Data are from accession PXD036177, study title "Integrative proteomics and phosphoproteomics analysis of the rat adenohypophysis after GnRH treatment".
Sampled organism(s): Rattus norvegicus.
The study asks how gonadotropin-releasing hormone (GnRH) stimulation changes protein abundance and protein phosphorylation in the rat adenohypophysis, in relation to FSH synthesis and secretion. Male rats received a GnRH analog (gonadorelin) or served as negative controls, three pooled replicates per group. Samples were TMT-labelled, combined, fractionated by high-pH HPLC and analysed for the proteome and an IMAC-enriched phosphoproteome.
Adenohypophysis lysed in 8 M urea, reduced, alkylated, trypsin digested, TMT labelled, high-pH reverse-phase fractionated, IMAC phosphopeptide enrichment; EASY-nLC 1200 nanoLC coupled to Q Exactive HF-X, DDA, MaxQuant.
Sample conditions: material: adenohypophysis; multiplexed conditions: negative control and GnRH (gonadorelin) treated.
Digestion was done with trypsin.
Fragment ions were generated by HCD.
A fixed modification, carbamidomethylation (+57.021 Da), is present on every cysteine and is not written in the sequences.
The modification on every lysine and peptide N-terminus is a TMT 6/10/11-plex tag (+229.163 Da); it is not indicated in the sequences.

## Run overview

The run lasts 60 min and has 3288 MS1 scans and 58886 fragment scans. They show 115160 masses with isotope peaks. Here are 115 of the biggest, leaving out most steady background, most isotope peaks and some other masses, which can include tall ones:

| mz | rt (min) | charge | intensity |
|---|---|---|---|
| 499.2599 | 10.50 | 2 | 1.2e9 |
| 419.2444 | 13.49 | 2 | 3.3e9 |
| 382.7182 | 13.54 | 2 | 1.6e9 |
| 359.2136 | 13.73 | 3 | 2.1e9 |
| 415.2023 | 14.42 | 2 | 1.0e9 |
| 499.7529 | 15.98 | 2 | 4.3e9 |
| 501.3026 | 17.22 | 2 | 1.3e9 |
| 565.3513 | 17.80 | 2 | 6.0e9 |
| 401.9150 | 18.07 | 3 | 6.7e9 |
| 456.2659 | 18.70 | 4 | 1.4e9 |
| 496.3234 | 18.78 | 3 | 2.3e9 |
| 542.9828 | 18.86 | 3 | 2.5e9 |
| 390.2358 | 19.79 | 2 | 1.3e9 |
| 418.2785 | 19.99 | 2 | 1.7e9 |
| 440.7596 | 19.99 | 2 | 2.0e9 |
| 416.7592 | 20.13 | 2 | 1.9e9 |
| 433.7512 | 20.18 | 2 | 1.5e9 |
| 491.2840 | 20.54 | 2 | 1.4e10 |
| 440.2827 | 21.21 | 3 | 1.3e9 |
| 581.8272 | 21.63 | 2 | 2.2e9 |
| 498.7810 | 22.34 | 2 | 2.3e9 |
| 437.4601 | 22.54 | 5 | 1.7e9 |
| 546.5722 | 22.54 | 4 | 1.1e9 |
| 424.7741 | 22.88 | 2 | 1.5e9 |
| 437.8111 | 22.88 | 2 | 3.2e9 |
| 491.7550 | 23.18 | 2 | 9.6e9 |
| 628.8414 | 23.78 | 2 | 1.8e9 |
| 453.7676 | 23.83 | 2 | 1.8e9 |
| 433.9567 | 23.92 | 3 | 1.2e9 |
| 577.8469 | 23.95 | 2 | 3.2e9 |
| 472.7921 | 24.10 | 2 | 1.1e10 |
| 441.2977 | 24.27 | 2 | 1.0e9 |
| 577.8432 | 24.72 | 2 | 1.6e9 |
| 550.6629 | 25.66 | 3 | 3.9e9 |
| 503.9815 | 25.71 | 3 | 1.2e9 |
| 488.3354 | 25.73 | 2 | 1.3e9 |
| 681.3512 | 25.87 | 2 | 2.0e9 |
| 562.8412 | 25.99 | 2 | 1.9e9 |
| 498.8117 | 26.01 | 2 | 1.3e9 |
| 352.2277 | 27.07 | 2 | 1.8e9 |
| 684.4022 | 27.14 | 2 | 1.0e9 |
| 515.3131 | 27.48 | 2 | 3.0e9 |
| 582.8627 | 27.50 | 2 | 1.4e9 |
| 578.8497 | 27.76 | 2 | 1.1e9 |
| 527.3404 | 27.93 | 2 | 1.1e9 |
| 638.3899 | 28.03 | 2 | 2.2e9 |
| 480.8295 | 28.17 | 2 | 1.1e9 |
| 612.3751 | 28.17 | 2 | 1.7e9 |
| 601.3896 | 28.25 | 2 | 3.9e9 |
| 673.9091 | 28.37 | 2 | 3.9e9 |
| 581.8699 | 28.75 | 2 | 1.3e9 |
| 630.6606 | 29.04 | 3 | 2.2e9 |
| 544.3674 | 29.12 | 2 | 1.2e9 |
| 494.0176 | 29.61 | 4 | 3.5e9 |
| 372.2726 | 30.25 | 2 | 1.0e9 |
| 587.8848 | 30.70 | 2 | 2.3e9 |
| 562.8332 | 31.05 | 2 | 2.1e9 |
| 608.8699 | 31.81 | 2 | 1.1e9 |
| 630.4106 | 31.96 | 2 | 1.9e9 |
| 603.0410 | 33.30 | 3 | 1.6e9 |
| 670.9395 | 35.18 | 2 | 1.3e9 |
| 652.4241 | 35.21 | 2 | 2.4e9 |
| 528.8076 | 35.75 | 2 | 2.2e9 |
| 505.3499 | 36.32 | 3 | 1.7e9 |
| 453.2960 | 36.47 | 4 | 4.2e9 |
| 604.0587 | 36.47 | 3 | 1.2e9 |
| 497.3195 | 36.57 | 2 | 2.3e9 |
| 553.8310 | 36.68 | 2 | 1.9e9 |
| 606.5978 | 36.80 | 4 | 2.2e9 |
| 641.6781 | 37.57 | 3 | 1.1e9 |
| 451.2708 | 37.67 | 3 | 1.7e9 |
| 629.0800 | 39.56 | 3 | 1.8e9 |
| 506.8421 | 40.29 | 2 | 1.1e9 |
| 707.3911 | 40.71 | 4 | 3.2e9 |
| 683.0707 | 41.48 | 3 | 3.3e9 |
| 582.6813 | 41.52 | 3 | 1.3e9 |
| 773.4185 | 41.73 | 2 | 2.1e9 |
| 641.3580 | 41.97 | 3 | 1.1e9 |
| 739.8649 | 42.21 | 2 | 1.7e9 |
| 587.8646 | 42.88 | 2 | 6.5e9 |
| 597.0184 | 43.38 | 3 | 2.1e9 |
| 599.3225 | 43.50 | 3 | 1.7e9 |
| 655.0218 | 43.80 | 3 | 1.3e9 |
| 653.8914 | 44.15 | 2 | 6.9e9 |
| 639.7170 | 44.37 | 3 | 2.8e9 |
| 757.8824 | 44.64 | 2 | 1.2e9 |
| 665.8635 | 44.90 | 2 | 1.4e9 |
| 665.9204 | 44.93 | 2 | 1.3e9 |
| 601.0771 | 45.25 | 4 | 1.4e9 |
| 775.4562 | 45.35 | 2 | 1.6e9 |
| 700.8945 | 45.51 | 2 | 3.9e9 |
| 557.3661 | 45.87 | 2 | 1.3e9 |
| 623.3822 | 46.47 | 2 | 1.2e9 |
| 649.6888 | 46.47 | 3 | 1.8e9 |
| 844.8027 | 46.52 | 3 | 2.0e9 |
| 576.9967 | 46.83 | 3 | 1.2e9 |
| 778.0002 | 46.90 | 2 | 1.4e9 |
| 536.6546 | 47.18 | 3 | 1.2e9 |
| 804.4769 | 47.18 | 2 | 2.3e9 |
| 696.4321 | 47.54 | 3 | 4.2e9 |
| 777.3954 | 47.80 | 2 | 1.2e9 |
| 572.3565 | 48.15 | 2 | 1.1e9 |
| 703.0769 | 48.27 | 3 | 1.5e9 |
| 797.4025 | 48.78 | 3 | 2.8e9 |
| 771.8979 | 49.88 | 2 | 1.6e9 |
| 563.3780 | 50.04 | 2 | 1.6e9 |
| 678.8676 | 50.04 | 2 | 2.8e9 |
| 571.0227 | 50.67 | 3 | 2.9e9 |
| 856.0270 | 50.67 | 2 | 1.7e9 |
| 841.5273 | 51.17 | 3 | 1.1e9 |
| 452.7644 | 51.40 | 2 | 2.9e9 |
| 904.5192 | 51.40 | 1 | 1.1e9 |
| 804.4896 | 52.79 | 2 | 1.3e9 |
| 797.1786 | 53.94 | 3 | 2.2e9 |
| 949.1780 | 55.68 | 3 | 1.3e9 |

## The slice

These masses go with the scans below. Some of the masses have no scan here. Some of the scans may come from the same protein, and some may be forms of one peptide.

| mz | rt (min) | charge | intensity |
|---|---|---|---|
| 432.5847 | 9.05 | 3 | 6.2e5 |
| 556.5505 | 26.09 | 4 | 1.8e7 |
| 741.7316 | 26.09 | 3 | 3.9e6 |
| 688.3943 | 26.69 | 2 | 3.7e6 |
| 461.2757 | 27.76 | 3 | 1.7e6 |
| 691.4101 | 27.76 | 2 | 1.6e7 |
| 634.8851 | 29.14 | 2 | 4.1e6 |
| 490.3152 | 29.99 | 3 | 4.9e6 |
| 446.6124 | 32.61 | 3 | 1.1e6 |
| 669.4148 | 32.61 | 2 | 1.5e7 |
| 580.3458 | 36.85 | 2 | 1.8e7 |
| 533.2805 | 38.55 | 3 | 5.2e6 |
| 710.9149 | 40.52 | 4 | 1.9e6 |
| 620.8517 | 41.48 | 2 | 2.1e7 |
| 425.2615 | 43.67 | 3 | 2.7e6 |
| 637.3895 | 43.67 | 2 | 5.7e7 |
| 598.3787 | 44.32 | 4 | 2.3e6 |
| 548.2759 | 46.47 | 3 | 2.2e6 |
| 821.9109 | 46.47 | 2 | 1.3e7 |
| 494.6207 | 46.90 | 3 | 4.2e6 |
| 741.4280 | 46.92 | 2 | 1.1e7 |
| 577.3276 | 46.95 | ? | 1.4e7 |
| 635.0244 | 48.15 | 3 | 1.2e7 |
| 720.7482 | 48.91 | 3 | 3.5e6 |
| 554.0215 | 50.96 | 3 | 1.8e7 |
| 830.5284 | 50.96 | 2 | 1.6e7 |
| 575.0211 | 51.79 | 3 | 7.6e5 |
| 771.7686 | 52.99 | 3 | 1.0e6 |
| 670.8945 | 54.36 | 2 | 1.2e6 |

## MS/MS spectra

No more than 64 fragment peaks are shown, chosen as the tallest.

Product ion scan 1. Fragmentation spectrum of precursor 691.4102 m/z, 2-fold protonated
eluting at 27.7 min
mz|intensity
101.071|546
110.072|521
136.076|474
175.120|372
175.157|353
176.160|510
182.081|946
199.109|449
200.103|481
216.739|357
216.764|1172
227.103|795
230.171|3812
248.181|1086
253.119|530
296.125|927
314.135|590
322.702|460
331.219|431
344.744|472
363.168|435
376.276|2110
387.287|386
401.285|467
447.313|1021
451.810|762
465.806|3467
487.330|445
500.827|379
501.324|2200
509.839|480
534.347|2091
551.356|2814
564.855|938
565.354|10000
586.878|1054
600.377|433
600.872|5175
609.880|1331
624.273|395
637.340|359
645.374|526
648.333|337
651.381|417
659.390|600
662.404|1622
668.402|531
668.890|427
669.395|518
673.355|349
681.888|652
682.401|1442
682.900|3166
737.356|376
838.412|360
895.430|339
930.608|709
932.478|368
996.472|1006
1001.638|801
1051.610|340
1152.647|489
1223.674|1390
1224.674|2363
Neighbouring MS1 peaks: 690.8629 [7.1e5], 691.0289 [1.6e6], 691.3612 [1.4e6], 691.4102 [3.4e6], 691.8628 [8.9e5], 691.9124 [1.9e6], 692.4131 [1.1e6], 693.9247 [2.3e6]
Fragment ions: 182.081 is y1, 253.119 is y2, 1051.610 is y7, 331.219 is b1, 930.608 is b4, 465.806 is b4++, 1001.638 is b5, 501.324 is b5++, 565.354 is b6++, 600.872 is b7++, 363.168 is y3-H2O, 682.401 is precursor-H2O++, 682.900 is precursor-NH3++, 200.103 is int(AQ), 101.071 is Imm-Q, 136.076 is Imm-Y, 230.171 is cleaved tag
Proposed sequence: TKLEAQAY, high

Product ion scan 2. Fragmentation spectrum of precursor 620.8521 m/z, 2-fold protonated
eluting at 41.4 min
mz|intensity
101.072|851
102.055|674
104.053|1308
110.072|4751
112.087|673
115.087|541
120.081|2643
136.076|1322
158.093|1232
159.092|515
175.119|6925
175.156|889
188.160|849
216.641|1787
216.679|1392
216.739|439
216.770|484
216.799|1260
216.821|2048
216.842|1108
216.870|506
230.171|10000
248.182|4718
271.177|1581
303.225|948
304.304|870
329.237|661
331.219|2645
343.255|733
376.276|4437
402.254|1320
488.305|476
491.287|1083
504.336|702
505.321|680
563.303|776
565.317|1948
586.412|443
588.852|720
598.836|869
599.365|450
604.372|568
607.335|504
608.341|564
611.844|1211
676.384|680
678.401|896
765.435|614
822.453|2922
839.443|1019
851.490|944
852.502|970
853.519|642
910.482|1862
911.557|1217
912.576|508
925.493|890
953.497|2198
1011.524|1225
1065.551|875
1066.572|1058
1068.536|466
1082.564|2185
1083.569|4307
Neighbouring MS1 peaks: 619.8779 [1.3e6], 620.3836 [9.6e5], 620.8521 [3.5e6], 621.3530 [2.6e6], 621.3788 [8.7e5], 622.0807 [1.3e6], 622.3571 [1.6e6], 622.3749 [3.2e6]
Fragment ions: 175.119 is y1, 563.303 is y5, 676.384 is y6, 839.443 is y7, 910.482 is y8, 331.219 is b1, 402.254 is b2, 565.317 is b3, 678.401 is b4, 765.435 is b5, 822.453 is b6, 953.497 is b7, 1066.572 is b8, 158.093 is y1-NH3, 271.177 is y2-NH3, 303.225 is a1, 611.844 is precursor-H2O++, 104.053 is Imm-M, 112.087 is Imm-R-NH3, 136.076 is Imm-Y, 230.171 is cleaved tag
Proposed sequence: TAYLSGMLR, very high

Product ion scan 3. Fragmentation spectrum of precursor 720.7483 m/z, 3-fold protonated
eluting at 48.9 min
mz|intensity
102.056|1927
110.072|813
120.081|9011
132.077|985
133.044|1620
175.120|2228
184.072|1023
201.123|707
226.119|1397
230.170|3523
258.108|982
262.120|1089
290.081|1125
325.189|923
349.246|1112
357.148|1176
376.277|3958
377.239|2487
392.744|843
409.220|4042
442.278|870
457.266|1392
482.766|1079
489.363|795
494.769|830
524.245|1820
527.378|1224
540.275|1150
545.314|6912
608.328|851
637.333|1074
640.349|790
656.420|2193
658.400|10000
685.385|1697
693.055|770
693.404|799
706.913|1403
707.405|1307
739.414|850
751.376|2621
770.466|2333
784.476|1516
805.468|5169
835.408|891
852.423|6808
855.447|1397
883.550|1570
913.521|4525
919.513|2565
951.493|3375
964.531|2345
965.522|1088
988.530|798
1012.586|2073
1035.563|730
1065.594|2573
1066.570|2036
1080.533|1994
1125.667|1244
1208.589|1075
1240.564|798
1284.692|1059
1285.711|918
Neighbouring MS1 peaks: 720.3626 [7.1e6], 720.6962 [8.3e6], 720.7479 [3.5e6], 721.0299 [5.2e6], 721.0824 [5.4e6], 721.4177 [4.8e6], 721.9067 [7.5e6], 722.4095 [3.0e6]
Fragment ions: 357.148 is y4, 640.349 is y7, 739.414 is y8, 964.531 is y10, 482.766 is y10++, 1035.563 is y11, 527.378 is b3, 656.420 is b4, 784.476 is b5, 913.521 is b6, 1012.586 is b7, 1125.667 is b8, 102.056 is Imm-E, 110.072 is Imm-H, 230.170 is cleaved tag
Proposed sequence: LLAEQEVLAPQVVLAHGGS, very high

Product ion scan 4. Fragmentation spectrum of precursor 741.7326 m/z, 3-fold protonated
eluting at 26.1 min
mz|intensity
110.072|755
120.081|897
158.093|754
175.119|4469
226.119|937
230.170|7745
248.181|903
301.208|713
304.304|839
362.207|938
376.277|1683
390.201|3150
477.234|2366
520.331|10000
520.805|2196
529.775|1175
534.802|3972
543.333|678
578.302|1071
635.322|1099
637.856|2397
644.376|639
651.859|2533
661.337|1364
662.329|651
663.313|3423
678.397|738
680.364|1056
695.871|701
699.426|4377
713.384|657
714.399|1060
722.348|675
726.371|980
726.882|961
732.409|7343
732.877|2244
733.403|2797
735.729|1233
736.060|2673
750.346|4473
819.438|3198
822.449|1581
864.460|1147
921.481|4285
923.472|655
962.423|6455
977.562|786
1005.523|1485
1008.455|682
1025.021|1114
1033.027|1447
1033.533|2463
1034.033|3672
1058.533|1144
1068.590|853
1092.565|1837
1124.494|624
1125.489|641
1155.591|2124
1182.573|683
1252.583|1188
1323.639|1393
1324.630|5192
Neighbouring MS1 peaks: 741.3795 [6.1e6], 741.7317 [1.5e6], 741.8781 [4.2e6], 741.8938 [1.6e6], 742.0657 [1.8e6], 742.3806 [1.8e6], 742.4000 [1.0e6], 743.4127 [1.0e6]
Fragment ions: 175.119 is y1, 644.376 is y6, 864.460 is y8, 921.481 is y9, 1058.533 is y10, 529.775 is y10++, 1155.591 is y11, 578.302 is y11++, 1068.590 is b5, 534.802 is b5++, 651.859 is b7++, 680.364 is b8++, 1025.021 is b15++, 158.093 is y1-NH3, 735.729 is precursor-H2O+++, 736.060 is precursor-NH3+++, 110.072 is Imm-H, 230.170 is cleaved tag
Proposed sequence: KYGTCPHGGYGLGLER, high
Likely co-fragmented peptide: CSWSPDGSK (2+), giving 376.277 is y1, 477.234 is b2, 520.331 is y3, 663.313 is b3, 732.409 is y5, 750.346 is b4, 819.438 is y6, 962.423 is b6, 1005.523 is y7

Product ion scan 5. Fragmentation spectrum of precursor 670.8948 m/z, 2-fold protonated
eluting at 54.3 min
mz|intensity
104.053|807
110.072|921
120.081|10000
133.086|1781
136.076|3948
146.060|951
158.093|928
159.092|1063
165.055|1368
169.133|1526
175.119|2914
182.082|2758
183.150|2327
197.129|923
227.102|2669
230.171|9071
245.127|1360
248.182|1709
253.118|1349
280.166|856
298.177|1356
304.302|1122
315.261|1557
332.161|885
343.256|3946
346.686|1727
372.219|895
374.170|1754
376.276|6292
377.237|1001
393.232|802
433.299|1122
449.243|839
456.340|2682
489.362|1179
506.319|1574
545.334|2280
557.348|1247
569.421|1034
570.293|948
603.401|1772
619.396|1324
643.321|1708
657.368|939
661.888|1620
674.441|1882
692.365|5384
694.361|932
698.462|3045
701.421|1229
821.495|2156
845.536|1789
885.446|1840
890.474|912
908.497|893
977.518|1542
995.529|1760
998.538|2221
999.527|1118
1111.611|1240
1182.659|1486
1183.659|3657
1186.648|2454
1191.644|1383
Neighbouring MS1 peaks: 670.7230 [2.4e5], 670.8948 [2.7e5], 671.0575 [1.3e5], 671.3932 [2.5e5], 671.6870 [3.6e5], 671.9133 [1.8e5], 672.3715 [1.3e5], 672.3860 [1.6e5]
Fragment ions: 175.119 is y1, 643.321 is y5, 885.446 is y7, 998.538 is y8, 343.256 is b1, 456.340 is b2, 569.421 is b3, 698.462 is b4, 845.536 is b5, 158.093 is y1-NH3, 245.127 is y2-NH3, 332.161 is y3-NH3, 315.261 is a1, 661.888 is precursor-H2O++, 120.081 is Imm-F, 230.171 is cleaved tag
Proposed sequence: LILEFFSSR, very high

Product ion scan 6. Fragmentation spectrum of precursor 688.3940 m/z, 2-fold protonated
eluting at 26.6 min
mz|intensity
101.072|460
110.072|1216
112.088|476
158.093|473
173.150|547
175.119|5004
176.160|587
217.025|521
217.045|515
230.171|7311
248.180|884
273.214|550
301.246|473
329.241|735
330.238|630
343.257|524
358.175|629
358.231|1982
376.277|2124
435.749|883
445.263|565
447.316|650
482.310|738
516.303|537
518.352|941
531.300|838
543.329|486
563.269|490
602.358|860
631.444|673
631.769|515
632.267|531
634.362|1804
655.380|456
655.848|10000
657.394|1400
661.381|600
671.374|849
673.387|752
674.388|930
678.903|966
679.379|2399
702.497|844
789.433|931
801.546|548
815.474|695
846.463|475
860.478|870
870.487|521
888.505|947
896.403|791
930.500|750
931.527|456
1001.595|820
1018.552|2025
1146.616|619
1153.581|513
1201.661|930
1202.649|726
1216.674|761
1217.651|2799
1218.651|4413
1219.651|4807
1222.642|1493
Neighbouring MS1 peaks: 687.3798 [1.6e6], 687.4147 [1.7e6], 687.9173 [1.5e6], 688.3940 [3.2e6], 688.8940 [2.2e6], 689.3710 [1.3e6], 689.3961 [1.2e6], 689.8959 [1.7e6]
Fragment ions: 175.119 is y1, 674.388 is y6, 860.478 is y8, 931.527 is y9, 1018.552 is y10, 358.231 is b1, 445.263 is b2, 516.303 is b3, 789.433 is b6, 888.505 is b7, 1001.595 is b8, 1201.661 is b10, 158.093 is y1-NH3, 358.175 is y3-NH3, 870.487 is b7-H2O, 330.238 is a1, 679.379 is precursor-H2O++, 101.072 is Imm-Q, 112.088 is Imm-R-NH3, 230.171 is cleaved tag
Proposed sequence: QSASVSVLAER, very high

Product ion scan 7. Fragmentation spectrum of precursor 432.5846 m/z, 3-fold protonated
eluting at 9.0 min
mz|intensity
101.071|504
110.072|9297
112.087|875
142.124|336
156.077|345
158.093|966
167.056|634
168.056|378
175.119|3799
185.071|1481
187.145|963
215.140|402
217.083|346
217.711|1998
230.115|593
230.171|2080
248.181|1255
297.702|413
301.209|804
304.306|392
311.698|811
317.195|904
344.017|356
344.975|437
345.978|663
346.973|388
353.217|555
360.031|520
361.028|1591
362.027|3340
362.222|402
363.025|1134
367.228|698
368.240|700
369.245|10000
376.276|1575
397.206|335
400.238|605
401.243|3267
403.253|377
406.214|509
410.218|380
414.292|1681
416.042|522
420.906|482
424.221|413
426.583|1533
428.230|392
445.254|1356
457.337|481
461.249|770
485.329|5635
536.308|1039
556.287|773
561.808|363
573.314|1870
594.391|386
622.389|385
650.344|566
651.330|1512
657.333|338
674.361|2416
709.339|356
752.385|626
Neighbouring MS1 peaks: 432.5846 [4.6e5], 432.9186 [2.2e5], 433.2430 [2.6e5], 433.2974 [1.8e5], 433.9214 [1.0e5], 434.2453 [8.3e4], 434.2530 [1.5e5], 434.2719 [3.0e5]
Fragment ions: 175.119 is y1, 317.195 is y3, 445.254 is y4, 573.314 is y5, 674.361 is y6, 406.214 is y7++, 301.209 is b1, 414.292 is b2, 485.329 is b3, 622.389 is b4, 311.698 is b4++, 362.222 is b5++, 158.093 is y1-NH3, 428.230 is y4-NH3, 556.287 is y5-NH3, 657.333 is y6-NH3, 397.206 is y7-H2O++, 353.217 is b5-H2O++, 457.337 is a3, 594.391 is a4, 426.583 is precursor-H2O+++, 230.115 is int(TQ), 101.071 is Imm-Q, 110.072 is Imm-H, 112.087 is Imm-R-NH3, 230.171 is cleaved tag
Proposed sequence: ALAHTQQAAR, very high

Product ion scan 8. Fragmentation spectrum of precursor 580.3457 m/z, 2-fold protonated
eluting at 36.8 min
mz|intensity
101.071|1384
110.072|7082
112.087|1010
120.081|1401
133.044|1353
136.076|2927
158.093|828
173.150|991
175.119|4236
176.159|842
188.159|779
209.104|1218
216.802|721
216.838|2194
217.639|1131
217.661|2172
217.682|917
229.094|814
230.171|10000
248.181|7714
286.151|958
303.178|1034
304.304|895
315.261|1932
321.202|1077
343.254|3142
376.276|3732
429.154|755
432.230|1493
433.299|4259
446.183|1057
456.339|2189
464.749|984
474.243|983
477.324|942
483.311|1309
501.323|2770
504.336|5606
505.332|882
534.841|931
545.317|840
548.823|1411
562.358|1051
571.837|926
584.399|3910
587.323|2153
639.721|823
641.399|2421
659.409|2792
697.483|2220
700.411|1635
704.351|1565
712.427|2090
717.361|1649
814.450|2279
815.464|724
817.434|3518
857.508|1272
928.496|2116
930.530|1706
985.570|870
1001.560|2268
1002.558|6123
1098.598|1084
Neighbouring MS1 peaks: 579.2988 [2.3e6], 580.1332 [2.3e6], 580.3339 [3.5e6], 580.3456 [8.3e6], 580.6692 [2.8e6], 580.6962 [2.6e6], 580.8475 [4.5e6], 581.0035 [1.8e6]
Fragment ions: 175.119 is y1, 303.178 is y2, 704.351 is y5, 817.434 is y6, 343.254 is b1, 456.339 is b2, 584.399 is b3, 697.483 is b4, 857.508 is b5, 985.570 is b6, 158.093 is y1-NH3, 286.151 is y2-NH3, 446.183 is y3-NH3, 315.261 is a1, 571.837 is precursor-NH3++, 101.071 is Imm-Q, 112.087 is Imm-R-NH3, 133.044 is Imm-C(cam), 230.171 is cleaved tag
Proposed sequence: LLQLCQR, high; else LLQICQR, very low
Leucine and isoleucine cannot be told apart here.

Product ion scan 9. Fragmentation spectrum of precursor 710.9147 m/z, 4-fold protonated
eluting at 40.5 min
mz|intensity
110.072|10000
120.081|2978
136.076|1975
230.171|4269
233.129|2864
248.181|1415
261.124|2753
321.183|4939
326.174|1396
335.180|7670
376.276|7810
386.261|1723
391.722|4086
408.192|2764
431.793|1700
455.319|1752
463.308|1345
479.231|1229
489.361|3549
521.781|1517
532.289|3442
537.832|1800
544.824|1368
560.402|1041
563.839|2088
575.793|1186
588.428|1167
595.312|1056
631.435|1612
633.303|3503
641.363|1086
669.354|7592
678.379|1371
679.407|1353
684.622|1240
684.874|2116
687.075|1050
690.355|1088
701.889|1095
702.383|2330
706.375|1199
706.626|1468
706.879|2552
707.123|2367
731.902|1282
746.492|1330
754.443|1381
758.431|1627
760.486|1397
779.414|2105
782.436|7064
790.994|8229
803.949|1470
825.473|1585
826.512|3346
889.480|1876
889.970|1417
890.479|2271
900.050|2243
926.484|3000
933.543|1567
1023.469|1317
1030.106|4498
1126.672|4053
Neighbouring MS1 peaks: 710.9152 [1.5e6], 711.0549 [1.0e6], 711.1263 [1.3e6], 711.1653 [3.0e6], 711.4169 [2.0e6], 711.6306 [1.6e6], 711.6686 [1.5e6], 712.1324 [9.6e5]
Fragment ions: 376.276 is y1, 489.361 is y2, 588.428 is y3, 746.492 is y5, 1126.672 is y9, 563.839 is y9++, 790.994 is y11++, 826.512 is y12++, 900.050 is y13++, 1030.106 is y15++, 687.075 is y15+++, 532.289 is b3, 669.354 is b4, 335.180 is b4++, 782.436 is b5, 391.722 is b5++, 521.781 is b7++, 595.312 is b8++, 326.174 is b4-H2O++, 641.363 is a4, 754.443 is a5, 233.129 is int(PY-CO), 261.124 is int(PY), 408.192 is int(PYF), 455.319 is int(PK), 479.231 is int(PYFA), 933.543 is int(PYFAPK), 110.072 is Imm-H, 120.081 is Imm-F, 136.076 is Imm-Y, 230.171 is cleaved tag
Proposed sequence: SQSHLPYFAPKPPADSAVIK, very high

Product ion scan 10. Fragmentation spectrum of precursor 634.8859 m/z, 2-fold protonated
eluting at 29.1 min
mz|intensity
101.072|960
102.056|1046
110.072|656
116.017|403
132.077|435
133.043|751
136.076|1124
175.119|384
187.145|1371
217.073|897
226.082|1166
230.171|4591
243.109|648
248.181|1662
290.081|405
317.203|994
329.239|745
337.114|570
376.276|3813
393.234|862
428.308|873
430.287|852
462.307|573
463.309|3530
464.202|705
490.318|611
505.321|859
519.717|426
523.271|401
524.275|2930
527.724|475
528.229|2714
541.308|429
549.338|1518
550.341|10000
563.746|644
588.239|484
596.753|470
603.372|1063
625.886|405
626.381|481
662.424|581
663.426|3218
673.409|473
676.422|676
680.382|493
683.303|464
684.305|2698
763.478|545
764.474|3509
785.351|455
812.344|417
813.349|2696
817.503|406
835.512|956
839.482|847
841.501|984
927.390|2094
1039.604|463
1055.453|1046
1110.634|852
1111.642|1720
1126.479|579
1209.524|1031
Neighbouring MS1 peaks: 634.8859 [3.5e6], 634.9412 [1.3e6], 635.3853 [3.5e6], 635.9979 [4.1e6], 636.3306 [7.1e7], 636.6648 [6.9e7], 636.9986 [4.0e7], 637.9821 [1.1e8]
Fragment ions: 376.276 is y1, 490.318 is y2, 676.422 is y4, 839.482 is y5, 317.203 is b1, 430.287 is b2, 680.382 is b4, 625.886 is precursor-H2O++, 136.076 is Imm-Y, 230.171 is cleaved tag
Proposed sequence: SIYSVNK, moderate

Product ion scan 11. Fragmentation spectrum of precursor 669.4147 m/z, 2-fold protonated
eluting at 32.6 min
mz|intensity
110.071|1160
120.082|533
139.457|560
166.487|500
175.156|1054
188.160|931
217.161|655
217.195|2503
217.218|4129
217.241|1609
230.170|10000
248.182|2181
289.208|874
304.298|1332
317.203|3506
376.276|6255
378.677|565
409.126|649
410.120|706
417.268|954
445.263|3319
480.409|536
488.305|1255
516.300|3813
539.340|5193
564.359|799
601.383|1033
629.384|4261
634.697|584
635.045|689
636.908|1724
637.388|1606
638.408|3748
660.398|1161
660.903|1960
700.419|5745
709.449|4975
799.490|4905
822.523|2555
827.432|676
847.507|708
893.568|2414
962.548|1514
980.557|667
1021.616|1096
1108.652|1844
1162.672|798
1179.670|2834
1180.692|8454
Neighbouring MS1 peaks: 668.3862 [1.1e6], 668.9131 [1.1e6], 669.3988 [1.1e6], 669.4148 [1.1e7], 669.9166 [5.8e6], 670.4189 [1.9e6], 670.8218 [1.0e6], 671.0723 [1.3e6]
Fragment ions: 376.276 is y1, 539.340 is y2, 638.408 is y3, 709.449 is y4, 822.523 is y5, 893.568 is y6, 1021.616 is y7, 317.203 is b1, 445.263 is b2, 516.300 is b3, 629.384 is b4, 700.419 is b5, 799.490 is b6, 962.548 is b7, 289.208 is a1, 417.268 is a2, 488.305 is a3, 601.383 is a4, 660.903 is precursor-NH3++, 230.170 is cleaved tag
Proposed sequence: SQALAVYK, very high

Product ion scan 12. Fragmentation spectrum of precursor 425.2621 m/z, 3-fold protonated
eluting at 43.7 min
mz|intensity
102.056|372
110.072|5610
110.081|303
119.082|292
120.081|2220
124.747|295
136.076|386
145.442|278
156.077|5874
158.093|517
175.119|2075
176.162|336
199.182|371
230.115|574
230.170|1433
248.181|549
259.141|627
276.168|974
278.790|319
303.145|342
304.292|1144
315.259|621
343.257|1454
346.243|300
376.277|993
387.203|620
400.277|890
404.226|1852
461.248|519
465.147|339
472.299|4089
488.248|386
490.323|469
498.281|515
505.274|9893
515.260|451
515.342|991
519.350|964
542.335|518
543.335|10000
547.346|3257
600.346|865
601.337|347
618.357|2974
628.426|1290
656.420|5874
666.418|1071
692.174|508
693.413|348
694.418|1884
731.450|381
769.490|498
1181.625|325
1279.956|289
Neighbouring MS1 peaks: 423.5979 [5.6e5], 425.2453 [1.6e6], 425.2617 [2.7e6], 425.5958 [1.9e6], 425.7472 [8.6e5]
Fragment ions: 175.119 is y1, 276.168 is y2, 404.226 is y3, 505.274 is y4, 618.357 is y5, 731.450 is y6, 343.257 is b1, 472.299 is b2, 543.335 is b3, 656.420 is b4, 158.093 is y1-NH3, 259.141 is y2-NH3, 387.203 is y3-NH3, 488.248 is y4-NH3, 600.346 is y5-H2O, 601.337 is y5-NH3, 315.259 is a1, 515.342 is a3, 628.426 is a4, 230.115 is int(TQ), 102.056 is Imm-E, 230.170 is cleaved tag
Proposed sequence: LEALITQTR, very high

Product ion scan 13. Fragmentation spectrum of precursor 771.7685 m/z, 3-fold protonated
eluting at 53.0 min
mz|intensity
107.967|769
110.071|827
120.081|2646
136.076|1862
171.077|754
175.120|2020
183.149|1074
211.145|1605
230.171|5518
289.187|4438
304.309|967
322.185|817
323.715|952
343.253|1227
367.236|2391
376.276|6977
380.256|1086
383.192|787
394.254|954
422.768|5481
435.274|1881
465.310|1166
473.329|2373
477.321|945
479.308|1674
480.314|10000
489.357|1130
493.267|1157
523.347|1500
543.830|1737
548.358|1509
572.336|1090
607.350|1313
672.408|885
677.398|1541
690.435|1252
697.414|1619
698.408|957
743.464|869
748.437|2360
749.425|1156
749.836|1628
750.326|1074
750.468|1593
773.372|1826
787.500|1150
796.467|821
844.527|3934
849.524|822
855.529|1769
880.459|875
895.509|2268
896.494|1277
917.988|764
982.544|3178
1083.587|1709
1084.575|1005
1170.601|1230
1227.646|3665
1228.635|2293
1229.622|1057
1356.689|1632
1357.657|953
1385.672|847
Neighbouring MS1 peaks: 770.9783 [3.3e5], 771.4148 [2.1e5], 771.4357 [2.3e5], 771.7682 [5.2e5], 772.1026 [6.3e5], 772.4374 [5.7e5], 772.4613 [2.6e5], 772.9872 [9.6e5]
Fragment ions: 175.120 is y1, 322.185 is y2, 435.274 is y3, 548.358 is y4, 677.398 is y5, 748.437 is y6, 895.509 is y7, 982.544 is y8, 1083.587 is y9, 1170.601 is y10, 1227.646 is y11, 1356.689 is y12, 367.236 is b1, 480.314 is b2, 289.187 is b3++, 787.500 is b5, 394.254 is b5++, 844.527 is b6, 422.768 is b6++, 479.308 is b7++, 543.830 is b8++, 572.336 is b9++, 183.149 is int(LP-CO), 211.145 is int(LP), 607.350 is int(PPLGLE), 110.071 is Imm-H, 120.081 is Imm-F, 230.171 is cleaved tag
Proposed sequence: HLPPLGLEGSTSFAELLFR, very high

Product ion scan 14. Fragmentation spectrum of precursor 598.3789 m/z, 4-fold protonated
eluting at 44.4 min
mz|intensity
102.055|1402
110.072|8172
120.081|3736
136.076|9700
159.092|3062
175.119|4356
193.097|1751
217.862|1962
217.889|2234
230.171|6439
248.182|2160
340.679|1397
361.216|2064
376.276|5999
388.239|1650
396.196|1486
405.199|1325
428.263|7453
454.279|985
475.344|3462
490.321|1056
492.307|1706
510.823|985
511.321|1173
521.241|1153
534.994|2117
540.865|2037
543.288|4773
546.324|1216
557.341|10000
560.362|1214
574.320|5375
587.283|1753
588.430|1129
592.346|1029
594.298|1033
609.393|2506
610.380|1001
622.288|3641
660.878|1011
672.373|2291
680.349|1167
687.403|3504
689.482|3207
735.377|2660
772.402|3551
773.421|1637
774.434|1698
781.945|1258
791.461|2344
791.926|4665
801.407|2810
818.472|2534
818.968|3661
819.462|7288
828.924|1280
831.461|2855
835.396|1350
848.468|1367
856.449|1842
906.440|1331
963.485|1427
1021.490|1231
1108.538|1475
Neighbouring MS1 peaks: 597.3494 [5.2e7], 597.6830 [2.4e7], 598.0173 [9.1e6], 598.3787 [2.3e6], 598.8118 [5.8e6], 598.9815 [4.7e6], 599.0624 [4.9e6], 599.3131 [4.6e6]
Fragment ions: 376.276 is y1, 475.344 is y2, 588.430 is y3, 689.482 is y4, 540.865 is b6++, 609.393 is b7++, 492.307 is b9+++, 534.994 is b10+++, 110.072 is Imm-H, 159.092 is Imm-W, 230.171 is cleaved tag
Proposed sequence: KPLPVSHWAQVTLVK, very high
Likely co-fragmented peptide: SAWLSGYEDPVVSR (3+), giving 175.119 is y1, 388.239 is b2, 557.341 is y5, 574.320 is b3, 672.373 is y6, 687.403 is b4, 774.434 is b5, 831.461 is b6, 1108.538 is y10

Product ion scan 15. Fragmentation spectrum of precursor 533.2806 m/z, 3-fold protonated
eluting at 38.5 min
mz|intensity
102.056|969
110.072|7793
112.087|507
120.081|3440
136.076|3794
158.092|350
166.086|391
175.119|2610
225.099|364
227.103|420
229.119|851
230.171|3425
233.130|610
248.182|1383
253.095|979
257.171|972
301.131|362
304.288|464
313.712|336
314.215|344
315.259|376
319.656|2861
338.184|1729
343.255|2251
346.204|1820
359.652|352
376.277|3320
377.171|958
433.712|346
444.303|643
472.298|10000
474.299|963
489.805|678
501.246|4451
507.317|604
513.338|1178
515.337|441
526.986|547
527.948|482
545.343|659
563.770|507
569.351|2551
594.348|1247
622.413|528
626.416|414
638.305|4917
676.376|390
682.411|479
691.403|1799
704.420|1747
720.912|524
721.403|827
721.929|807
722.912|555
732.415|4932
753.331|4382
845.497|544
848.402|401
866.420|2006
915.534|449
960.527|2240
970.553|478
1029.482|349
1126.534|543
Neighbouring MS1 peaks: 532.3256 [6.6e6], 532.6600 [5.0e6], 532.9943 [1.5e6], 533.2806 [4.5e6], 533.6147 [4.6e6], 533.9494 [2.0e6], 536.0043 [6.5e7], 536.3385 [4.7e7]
Fragment ions: 175.119 is y1, 338.184 is y2, 501.246 is y3, 638.305 is y4, 319.656 is y4++, 753.331 is y5, 377.171 is y5++, 866.420 is y6, 433.712 is y6++, 1029.482 is y7, 1126.534 is y8, 563.770 is y8++, 343.255 is b1, 472.298 is b2, 569.351 is b3, 732.415 is b4, 845.497 is b5, 960.527 is b6, 158.092 is y1-NH3, 848.402 is y6-H2O, 315.259 is a1, 444.303 is a2, 704.420 is a4, 225.099 is int(DH-CO), 227.103 is int(EP), 229.119 is int(LD), 253.095 is int(DH), 301.131 is int(HY), 102.056 is Imm-E, 110.072 is Imm-H, 112.087 is Imm-R-NH3, 136.076 is Imm-Y, 230.171 is cleaved tag
Proposed sequence: LEPYLDHYYR, very high

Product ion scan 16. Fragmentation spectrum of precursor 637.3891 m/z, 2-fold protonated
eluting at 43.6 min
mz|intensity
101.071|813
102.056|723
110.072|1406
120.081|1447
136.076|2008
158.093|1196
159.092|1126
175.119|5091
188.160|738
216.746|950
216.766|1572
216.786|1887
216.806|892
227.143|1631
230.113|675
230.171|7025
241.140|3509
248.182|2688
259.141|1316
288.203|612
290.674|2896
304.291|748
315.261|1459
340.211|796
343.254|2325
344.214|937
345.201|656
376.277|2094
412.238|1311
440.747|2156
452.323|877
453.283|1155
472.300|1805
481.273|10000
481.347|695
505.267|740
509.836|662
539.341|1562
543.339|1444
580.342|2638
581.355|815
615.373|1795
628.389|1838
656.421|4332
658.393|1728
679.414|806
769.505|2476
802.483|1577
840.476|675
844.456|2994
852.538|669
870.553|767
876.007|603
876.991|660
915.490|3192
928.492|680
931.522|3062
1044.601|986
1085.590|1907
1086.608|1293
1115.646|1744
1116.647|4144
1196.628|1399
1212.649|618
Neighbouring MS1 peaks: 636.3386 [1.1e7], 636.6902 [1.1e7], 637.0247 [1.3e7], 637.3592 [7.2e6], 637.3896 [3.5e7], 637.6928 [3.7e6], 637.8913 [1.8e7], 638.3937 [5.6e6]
Same neutral mass as scan 12, in a different charge state and at about the same time. The peaks in common include that scan's b1, b2, b3, b4, y1 and y4.
Fragment ions: 175.119 is y1, 505.267 is y4, 802.483 is y7, 931.522 is y8, 343.254 is b1, 472.300 is b2, 543.339 is b3, 656.421 is b4, 769.505 is b5, 870.553 is b6, 158.093 is y1-NH3, 259.141 is y2-NH3, 852.538 is b6-H2O, 315.261 is a1, 628.389 is precursor-H2O++, 101.071 is Imm-Q, 102.056 is Imm-E, 230.171 is cleaved tag
Proposed sequence: LEALITQTR, very high

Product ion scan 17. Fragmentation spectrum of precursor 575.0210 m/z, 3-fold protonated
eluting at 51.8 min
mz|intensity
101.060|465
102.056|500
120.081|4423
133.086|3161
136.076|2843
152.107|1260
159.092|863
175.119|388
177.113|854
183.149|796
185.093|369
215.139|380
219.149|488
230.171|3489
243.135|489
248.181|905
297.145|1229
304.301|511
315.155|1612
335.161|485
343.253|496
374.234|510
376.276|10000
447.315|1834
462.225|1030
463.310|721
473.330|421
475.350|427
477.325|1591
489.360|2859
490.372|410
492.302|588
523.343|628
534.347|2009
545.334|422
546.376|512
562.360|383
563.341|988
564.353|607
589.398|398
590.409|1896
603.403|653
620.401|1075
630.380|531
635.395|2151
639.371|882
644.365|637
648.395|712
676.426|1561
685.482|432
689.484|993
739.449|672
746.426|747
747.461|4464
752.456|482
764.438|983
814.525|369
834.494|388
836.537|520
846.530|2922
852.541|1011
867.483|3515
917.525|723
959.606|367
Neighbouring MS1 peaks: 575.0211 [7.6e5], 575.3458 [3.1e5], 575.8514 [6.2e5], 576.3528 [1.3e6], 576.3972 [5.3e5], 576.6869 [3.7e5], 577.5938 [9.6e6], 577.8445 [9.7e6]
Fragment ions: 376.276 is y1, 447.315 is y2, 534.347 is y3, 635.395 is y4, 764.438 is y5, 563.341 is b3, 676.426 is b4, 747.461 is b5, 846.530 is b6, 746.426 is y5-H2O, 545.334 is b3-H2O, 102.056 is Imm-E, 136.076 is Imm-Y, 230.171 is cleaved tag
Proposed sequence: YGLLAVLETSAK, very high

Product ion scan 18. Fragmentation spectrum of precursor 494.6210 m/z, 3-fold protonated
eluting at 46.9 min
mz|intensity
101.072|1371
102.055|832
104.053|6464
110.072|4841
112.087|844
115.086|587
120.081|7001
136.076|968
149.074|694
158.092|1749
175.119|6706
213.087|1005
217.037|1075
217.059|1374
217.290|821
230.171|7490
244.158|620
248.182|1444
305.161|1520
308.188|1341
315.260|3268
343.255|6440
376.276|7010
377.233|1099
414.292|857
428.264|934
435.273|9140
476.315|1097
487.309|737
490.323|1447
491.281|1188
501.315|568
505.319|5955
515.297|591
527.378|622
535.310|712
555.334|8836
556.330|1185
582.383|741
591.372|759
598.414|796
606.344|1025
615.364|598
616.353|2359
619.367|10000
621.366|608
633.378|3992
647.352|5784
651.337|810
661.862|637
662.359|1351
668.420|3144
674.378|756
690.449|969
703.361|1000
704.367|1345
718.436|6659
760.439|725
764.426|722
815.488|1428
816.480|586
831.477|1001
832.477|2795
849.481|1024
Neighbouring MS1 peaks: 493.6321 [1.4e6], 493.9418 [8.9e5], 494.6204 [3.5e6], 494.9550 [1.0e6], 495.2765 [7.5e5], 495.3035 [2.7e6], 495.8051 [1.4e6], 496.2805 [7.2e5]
Fragment ions: 376.276 is y1, 505.319 is y2, 633.378 is y3, 764.426 is y4, 490.323 is b2, 619.367 is b3, 718.436 is b4, 849.481 is b5, 487.309 is y2-H2O, 244.158 is y2-H2O++, 615.364 is y3-H2O, 616.353 is y3-NH3, 308.188 is y3-H2O++, 591.372 is a3, 101.072 is Imm-Q, 102.055 is Imm-E, 104.053 is Imm-M, 120.081 is Imm-F, 230.171 is cleaved tag
Proposed sequence: FLEVMQEK, very high

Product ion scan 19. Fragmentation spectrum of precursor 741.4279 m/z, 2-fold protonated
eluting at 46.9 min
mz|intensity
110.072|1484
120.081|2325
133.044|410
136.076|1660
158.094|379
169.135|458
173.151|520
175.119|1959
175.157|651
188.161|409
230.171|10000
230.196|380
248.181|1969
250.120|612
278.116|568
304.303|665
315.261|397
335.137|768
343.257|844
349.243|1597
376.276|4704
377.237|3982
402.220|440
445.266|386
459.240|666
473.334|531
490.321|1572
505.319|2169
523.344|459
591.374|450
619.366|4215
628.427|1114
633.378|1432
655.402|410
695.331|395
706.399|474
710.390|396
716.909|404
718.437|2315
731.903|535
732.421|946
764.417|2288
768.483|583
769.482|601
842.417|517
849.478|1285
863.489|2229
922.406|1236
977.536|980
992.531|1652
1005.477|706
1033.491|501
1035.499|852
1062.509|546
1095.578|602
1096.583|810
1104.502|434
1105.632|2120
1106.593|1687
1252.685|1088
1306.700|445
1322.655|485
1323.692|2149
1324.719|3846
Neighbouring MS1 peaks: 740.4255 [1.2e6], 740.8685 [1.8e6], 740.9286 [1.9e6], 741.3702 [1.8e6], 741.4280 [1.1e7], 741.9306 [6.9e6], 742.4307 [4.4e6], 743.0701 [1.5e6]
Same neutral mass as scan 18, in a different charge state and at about the same time. Shared peaks include that scan's b2, b3, b4, b5, y1, y2, y3 and y4.
Fragment ions: 376.276 is y1, 505.319 is y2, 633.378 is y3, 764.417 is y4, 863.489 is y5, 992.531 is y6, 377.237 is b1, 490.321 is b2, 619.366 is b3, 718.437 is b4, 849.478 is b5, 977.536 is b6, 349.243 is a1, 591.374 is a3, 732.421 is precursor-H2O++, 120.081 is Imm-F, 230.171 is cleaved tag
Proposed sequence: FLEVMQEK, very high

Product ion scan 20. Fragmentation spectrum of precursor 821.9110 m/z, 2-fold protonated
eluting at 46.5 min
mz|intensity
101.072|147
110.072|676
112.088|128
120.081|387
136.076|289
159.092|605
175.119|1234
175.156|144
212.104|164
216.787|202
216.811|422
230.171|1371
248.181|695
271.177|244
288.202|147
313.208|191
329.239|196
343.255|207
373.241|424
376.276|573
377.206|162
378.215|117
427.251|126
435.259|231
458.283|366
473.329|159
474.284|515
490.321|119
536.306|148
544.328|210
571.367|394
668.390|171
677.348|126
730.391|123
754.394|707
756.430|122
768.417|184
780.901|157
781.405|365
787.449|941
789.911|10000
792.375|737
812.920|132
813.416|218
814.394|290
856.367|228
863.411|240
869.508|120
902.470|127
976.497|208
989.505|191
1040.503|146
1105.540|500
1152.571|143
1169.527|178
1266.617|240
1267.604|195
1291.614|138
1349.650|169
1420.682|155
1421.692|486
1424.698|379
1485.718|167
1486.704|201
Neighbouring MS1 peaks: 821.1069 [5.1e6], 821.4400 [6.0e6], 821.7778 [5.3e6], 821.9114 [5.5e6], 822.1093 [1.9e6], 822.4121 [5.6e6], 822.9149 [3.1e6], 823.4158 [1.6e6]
Fragment ions: 175.119 is y1, 288.202 is y2, 474.284 is y3, 787.449 is y6, 902.470 is y7, 989.505 is y8, 1152.571 is y9, 1266.617 is y10, 377.206 is b1, 856.367 is b5, 1040.503 is b7, 1169.527 is b8, 271.177 is y2-NH3, 427.251 is b2-CH4SO, 677.348 is b4-CH4SO, 792.375 is b5-CH4SO, 863.411 is b6-CH4SO, 976.497 is b7-CH4SO, 1105.540 is b8-CH4SO, 1291.614 is b9-CH4SO, 789.911 is precursor-CH4SO++, 112.088 is Imm-R-NH3, 136.076 is Imm-Y, 159.092 is Imm-W, 230.171 is cleaved tag
Proposed sequence: M(ox)NYSDAIEWLR, very high

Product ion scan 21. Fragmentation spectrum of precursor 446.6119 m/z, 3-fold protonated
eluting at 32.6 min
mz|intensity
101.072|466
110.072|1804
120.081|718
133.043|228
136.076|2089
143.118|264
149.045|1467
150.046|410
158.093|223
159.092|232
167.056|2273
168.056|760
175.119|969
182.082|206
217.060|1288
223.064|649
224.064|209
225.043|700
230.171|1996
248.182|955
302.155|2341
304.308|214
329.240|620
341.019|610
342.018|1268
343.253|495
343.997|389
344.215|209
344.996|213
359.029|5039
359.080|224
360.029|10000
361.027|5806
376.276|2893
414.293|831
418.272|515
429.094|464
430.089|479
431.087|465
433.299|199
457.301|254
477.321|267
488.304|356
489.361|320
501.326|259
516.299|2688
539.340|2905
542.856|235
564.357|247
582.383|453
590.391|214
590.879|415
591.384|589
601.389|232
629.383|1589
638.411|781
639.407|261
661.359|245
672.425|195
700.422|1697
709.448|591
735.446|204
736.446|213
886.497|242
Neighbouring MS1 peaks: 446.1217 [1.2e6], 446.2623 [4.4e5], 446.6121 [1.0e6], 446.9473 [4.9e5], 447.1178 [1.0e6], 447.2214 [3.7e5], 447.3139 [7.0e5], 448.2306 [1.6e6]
The same neutral mass as scan 11, at another charge and at about the same time. The peaks in common include that scan's b3, b4, b5, y1, y2, y3 and y4.
Fragment ions: 376.276 is y1, 539.340 is y2, 638.411 is y3, 709.448 is y4, 516.299 is b3, 629.383 is b4, 700.422 is b5, 488.304 is a3, 601.389 is a4, 672.425 is a5, 101.072 is Imm-Q, 136.076 is Imm-Y, 230.171 is cleaved tag
Proposed sequence: SQALAVYK, very high

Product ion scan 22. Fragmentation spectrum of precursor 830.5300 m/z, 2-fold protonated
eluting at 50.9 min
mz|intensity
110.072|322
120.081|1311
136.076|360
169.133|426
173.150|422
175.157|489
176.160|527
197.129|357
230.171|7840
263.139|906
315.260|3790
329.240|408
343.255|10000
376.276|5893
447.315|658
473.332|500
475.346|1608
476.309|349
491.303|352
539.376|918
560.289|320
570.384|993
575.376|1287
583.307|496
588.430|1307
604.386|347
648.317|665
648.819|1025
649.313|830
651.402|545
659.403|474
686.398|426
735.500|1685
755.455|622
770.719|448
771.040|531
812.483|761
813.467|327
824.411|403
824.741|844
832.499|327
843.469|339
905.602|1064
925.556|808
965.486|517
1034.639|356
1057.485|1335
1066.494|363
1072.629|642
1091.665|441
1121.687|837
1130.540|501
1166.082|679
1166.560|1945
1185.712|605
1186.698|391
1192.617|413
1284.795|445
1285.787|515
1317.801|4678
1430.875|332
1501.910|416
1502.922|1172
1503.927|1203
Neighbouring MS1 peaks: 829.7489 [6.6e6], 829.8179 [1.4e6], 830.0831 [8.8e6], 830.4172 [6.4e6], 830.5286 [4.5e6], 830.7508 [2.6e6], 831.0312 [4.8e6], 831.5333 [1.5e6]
Fragment ions: 376.276 is y1, 475.346 is y2, 588.430 is y3, 735.500 is y4, 905.602 is y6, 1034.639 is y7, 1121.687 is y8, 1317.801 is y10, 659.403 is y10++, 343.255 is b1, 539.376 is b3, 755.455 is b5, 925.556 is b7, 1072.629 is b8, 1185.712 is b9, 315.260 is a1, 169.133 is int(PV-CO), 197.129 is int(PV), 583.307 is int(PVSEGI), 120.081 is Imm-F, 230.171 is cleaved tag
Proposed sequence: LPVSEGIFLVK, very high

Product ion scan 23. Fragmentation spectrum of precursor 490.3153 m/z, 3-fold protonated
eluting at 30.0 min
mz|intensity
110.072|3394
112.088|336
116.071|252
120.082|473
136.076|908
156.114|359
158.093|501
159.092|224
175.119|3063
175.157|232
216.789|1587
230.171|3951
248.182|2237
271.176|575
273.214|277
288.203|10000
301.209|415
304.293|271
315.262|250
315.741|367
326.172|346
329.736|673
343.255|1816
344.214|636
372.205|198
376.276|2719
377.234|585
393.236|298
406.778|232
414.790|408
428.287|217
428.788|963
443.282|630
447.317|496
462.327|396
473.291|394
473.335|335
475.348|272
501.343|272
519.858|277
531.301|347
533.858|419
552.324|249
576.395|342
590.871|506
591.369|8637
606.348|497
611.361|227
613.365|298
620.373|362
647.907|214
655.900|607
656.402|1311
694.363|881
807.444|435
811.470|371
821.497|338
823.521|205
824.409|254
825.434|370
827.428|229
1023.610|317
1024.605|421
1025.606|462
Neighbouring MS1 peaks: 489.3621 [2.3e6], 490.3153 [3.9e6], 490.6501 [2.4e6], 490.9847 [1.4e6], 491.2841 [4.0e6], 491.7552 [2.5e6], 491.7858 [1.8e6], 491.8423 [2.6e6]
Fragment ions: 175.119 is y1, 288.203 is y2, 613.365 is y5, 811.470 is y7, 301.209 is b1, 329.736 is b2++, 428.788 is b4++, 533.858 is b6++, 591.369 is b7++, 647.907 is b8++, 158.093 is y1-NH3, 271.176 is y2-NH3, 273.214 is a1, 326.172 is int(PLD), 112.088 is Imm-R-NH3, 230.171 is cleaved tag
Proposed sequence: AKPTPLDLR, moderate

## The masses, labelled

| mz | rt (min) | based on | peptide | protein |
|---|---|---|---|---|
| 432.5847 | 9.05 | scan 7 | ALAHTQQAAR | Golga2 |
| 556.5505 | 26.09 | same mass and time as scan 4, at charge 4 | KYGTCPHGGYGLGLER | Nars1 |
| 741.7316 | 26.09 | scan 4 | KYGTCPHGGYGLGLER | Nars1 |
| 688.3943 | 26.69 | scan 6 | QSASVSVLAER | Anapc1 |
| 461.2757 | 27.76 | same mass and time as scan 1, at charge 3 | TKLEAQAY | Srp68 |
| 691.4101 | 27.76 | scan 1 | TKLEAQAY | Srp68 |
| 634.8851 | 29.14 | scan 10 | SIYSVNK (uncertain) | Man2b1, if the peptide is right |
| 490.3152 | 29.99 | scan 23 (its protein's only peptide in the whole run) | AKPTPLDLR (uncertain) | Gab2, if the peptide is right (rests on one peptide) |
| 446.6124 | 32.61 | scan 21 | SQALAVYK | Anapc1 |
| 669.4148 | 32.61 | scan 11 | SQALAVYK | Anapc1 |
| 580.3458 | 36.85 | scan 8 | LLQLCQR | Anapc1 |
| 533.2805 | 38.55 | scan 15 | LEPYLDHYYR | Anapc1 |
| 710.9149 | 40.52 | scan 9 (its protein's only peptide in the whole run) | SQSHLPYFAPKPPADSAVIK | Plekha1 (rests on one peptide) |
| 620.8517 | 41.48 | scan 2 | TAYLSGMLR | Srp68 |
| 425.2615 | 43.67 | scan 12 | LEALITQTR | Srp68 |
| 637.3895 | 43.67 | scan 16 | LEALITQTR | Srp68 |
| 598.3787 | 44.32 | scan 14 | KPLPVSHWAQVTLVK | Man2b1 |
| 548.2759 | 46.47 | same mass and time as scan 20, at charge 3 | M(ox)NYSDAIEWLR | Nars1 |
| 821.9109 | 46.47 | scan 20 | M(ox)NYSDAIEWLR | Nars1 |
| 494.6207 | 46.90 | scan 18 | FLEVMQEK | Golga2 |
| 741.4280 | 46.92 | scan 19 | FLEVMQEK | Golga2 |
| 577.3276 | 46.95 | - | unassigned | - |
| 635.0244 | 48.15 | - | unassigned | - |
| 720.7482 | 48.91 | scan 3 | LLAEQEVLAPQVVLAHGGS | Man2b1 |
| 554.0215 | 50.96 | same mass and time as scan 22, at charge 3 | LPVSEGIFLVK | Man2b1 |
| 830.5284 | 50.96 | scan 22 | LPVSEGIFLVK | Man2b1 |
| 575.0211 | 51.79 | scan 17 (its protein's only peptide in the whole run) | YGLLAVLETSAK | Rab19 (rests on one peptide) |
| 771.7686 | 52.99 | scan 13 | HLPPLGLEGSTSFAELLFR | Anapc1 |
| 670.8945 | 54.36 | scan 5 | LILEFFSSR | Anapc1 |

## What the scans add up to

- Scans 1, 2, 12 and 16: 3 peptides of Signal recognition particle subunit SRP68 (Srp68, A0A8I6G2B2). These scans cover residues 249-265 and 345-353 of its 693 residues.
- Scans 3, 14 and 22: 3 peptides of Alpha-mannosidase (Man2b1, F7FG85). These scans cover residues 539-549, 679-693 and 869-887 of its 1020 residues. Scan 10 may belong here too.
- Scans 4 and 20: 2 peptides of Asparagine--tRNA ligase, cytoplasmic (Nars1, F1LPV0). These scans cover residues 402-412 and 518-533 of its 559 residues.
- Scans 5, 6, 8, 11, 13, 15 and 21: 6 peptides of Anaphase-promoting complex subunit 1 (Anapc1, A6HQ36). These scans cover residues 108-115, 799-808, 919-929, 1070-1076, 1816-1824 and 1899-1917 of its 1944 residues.
- Scans 7, 18 and 19: 2 peptides of Golgin subfamily A member 2 (Golga2, Q62839). These scans cover residues 236-245 and 808-815 of its 998 residues.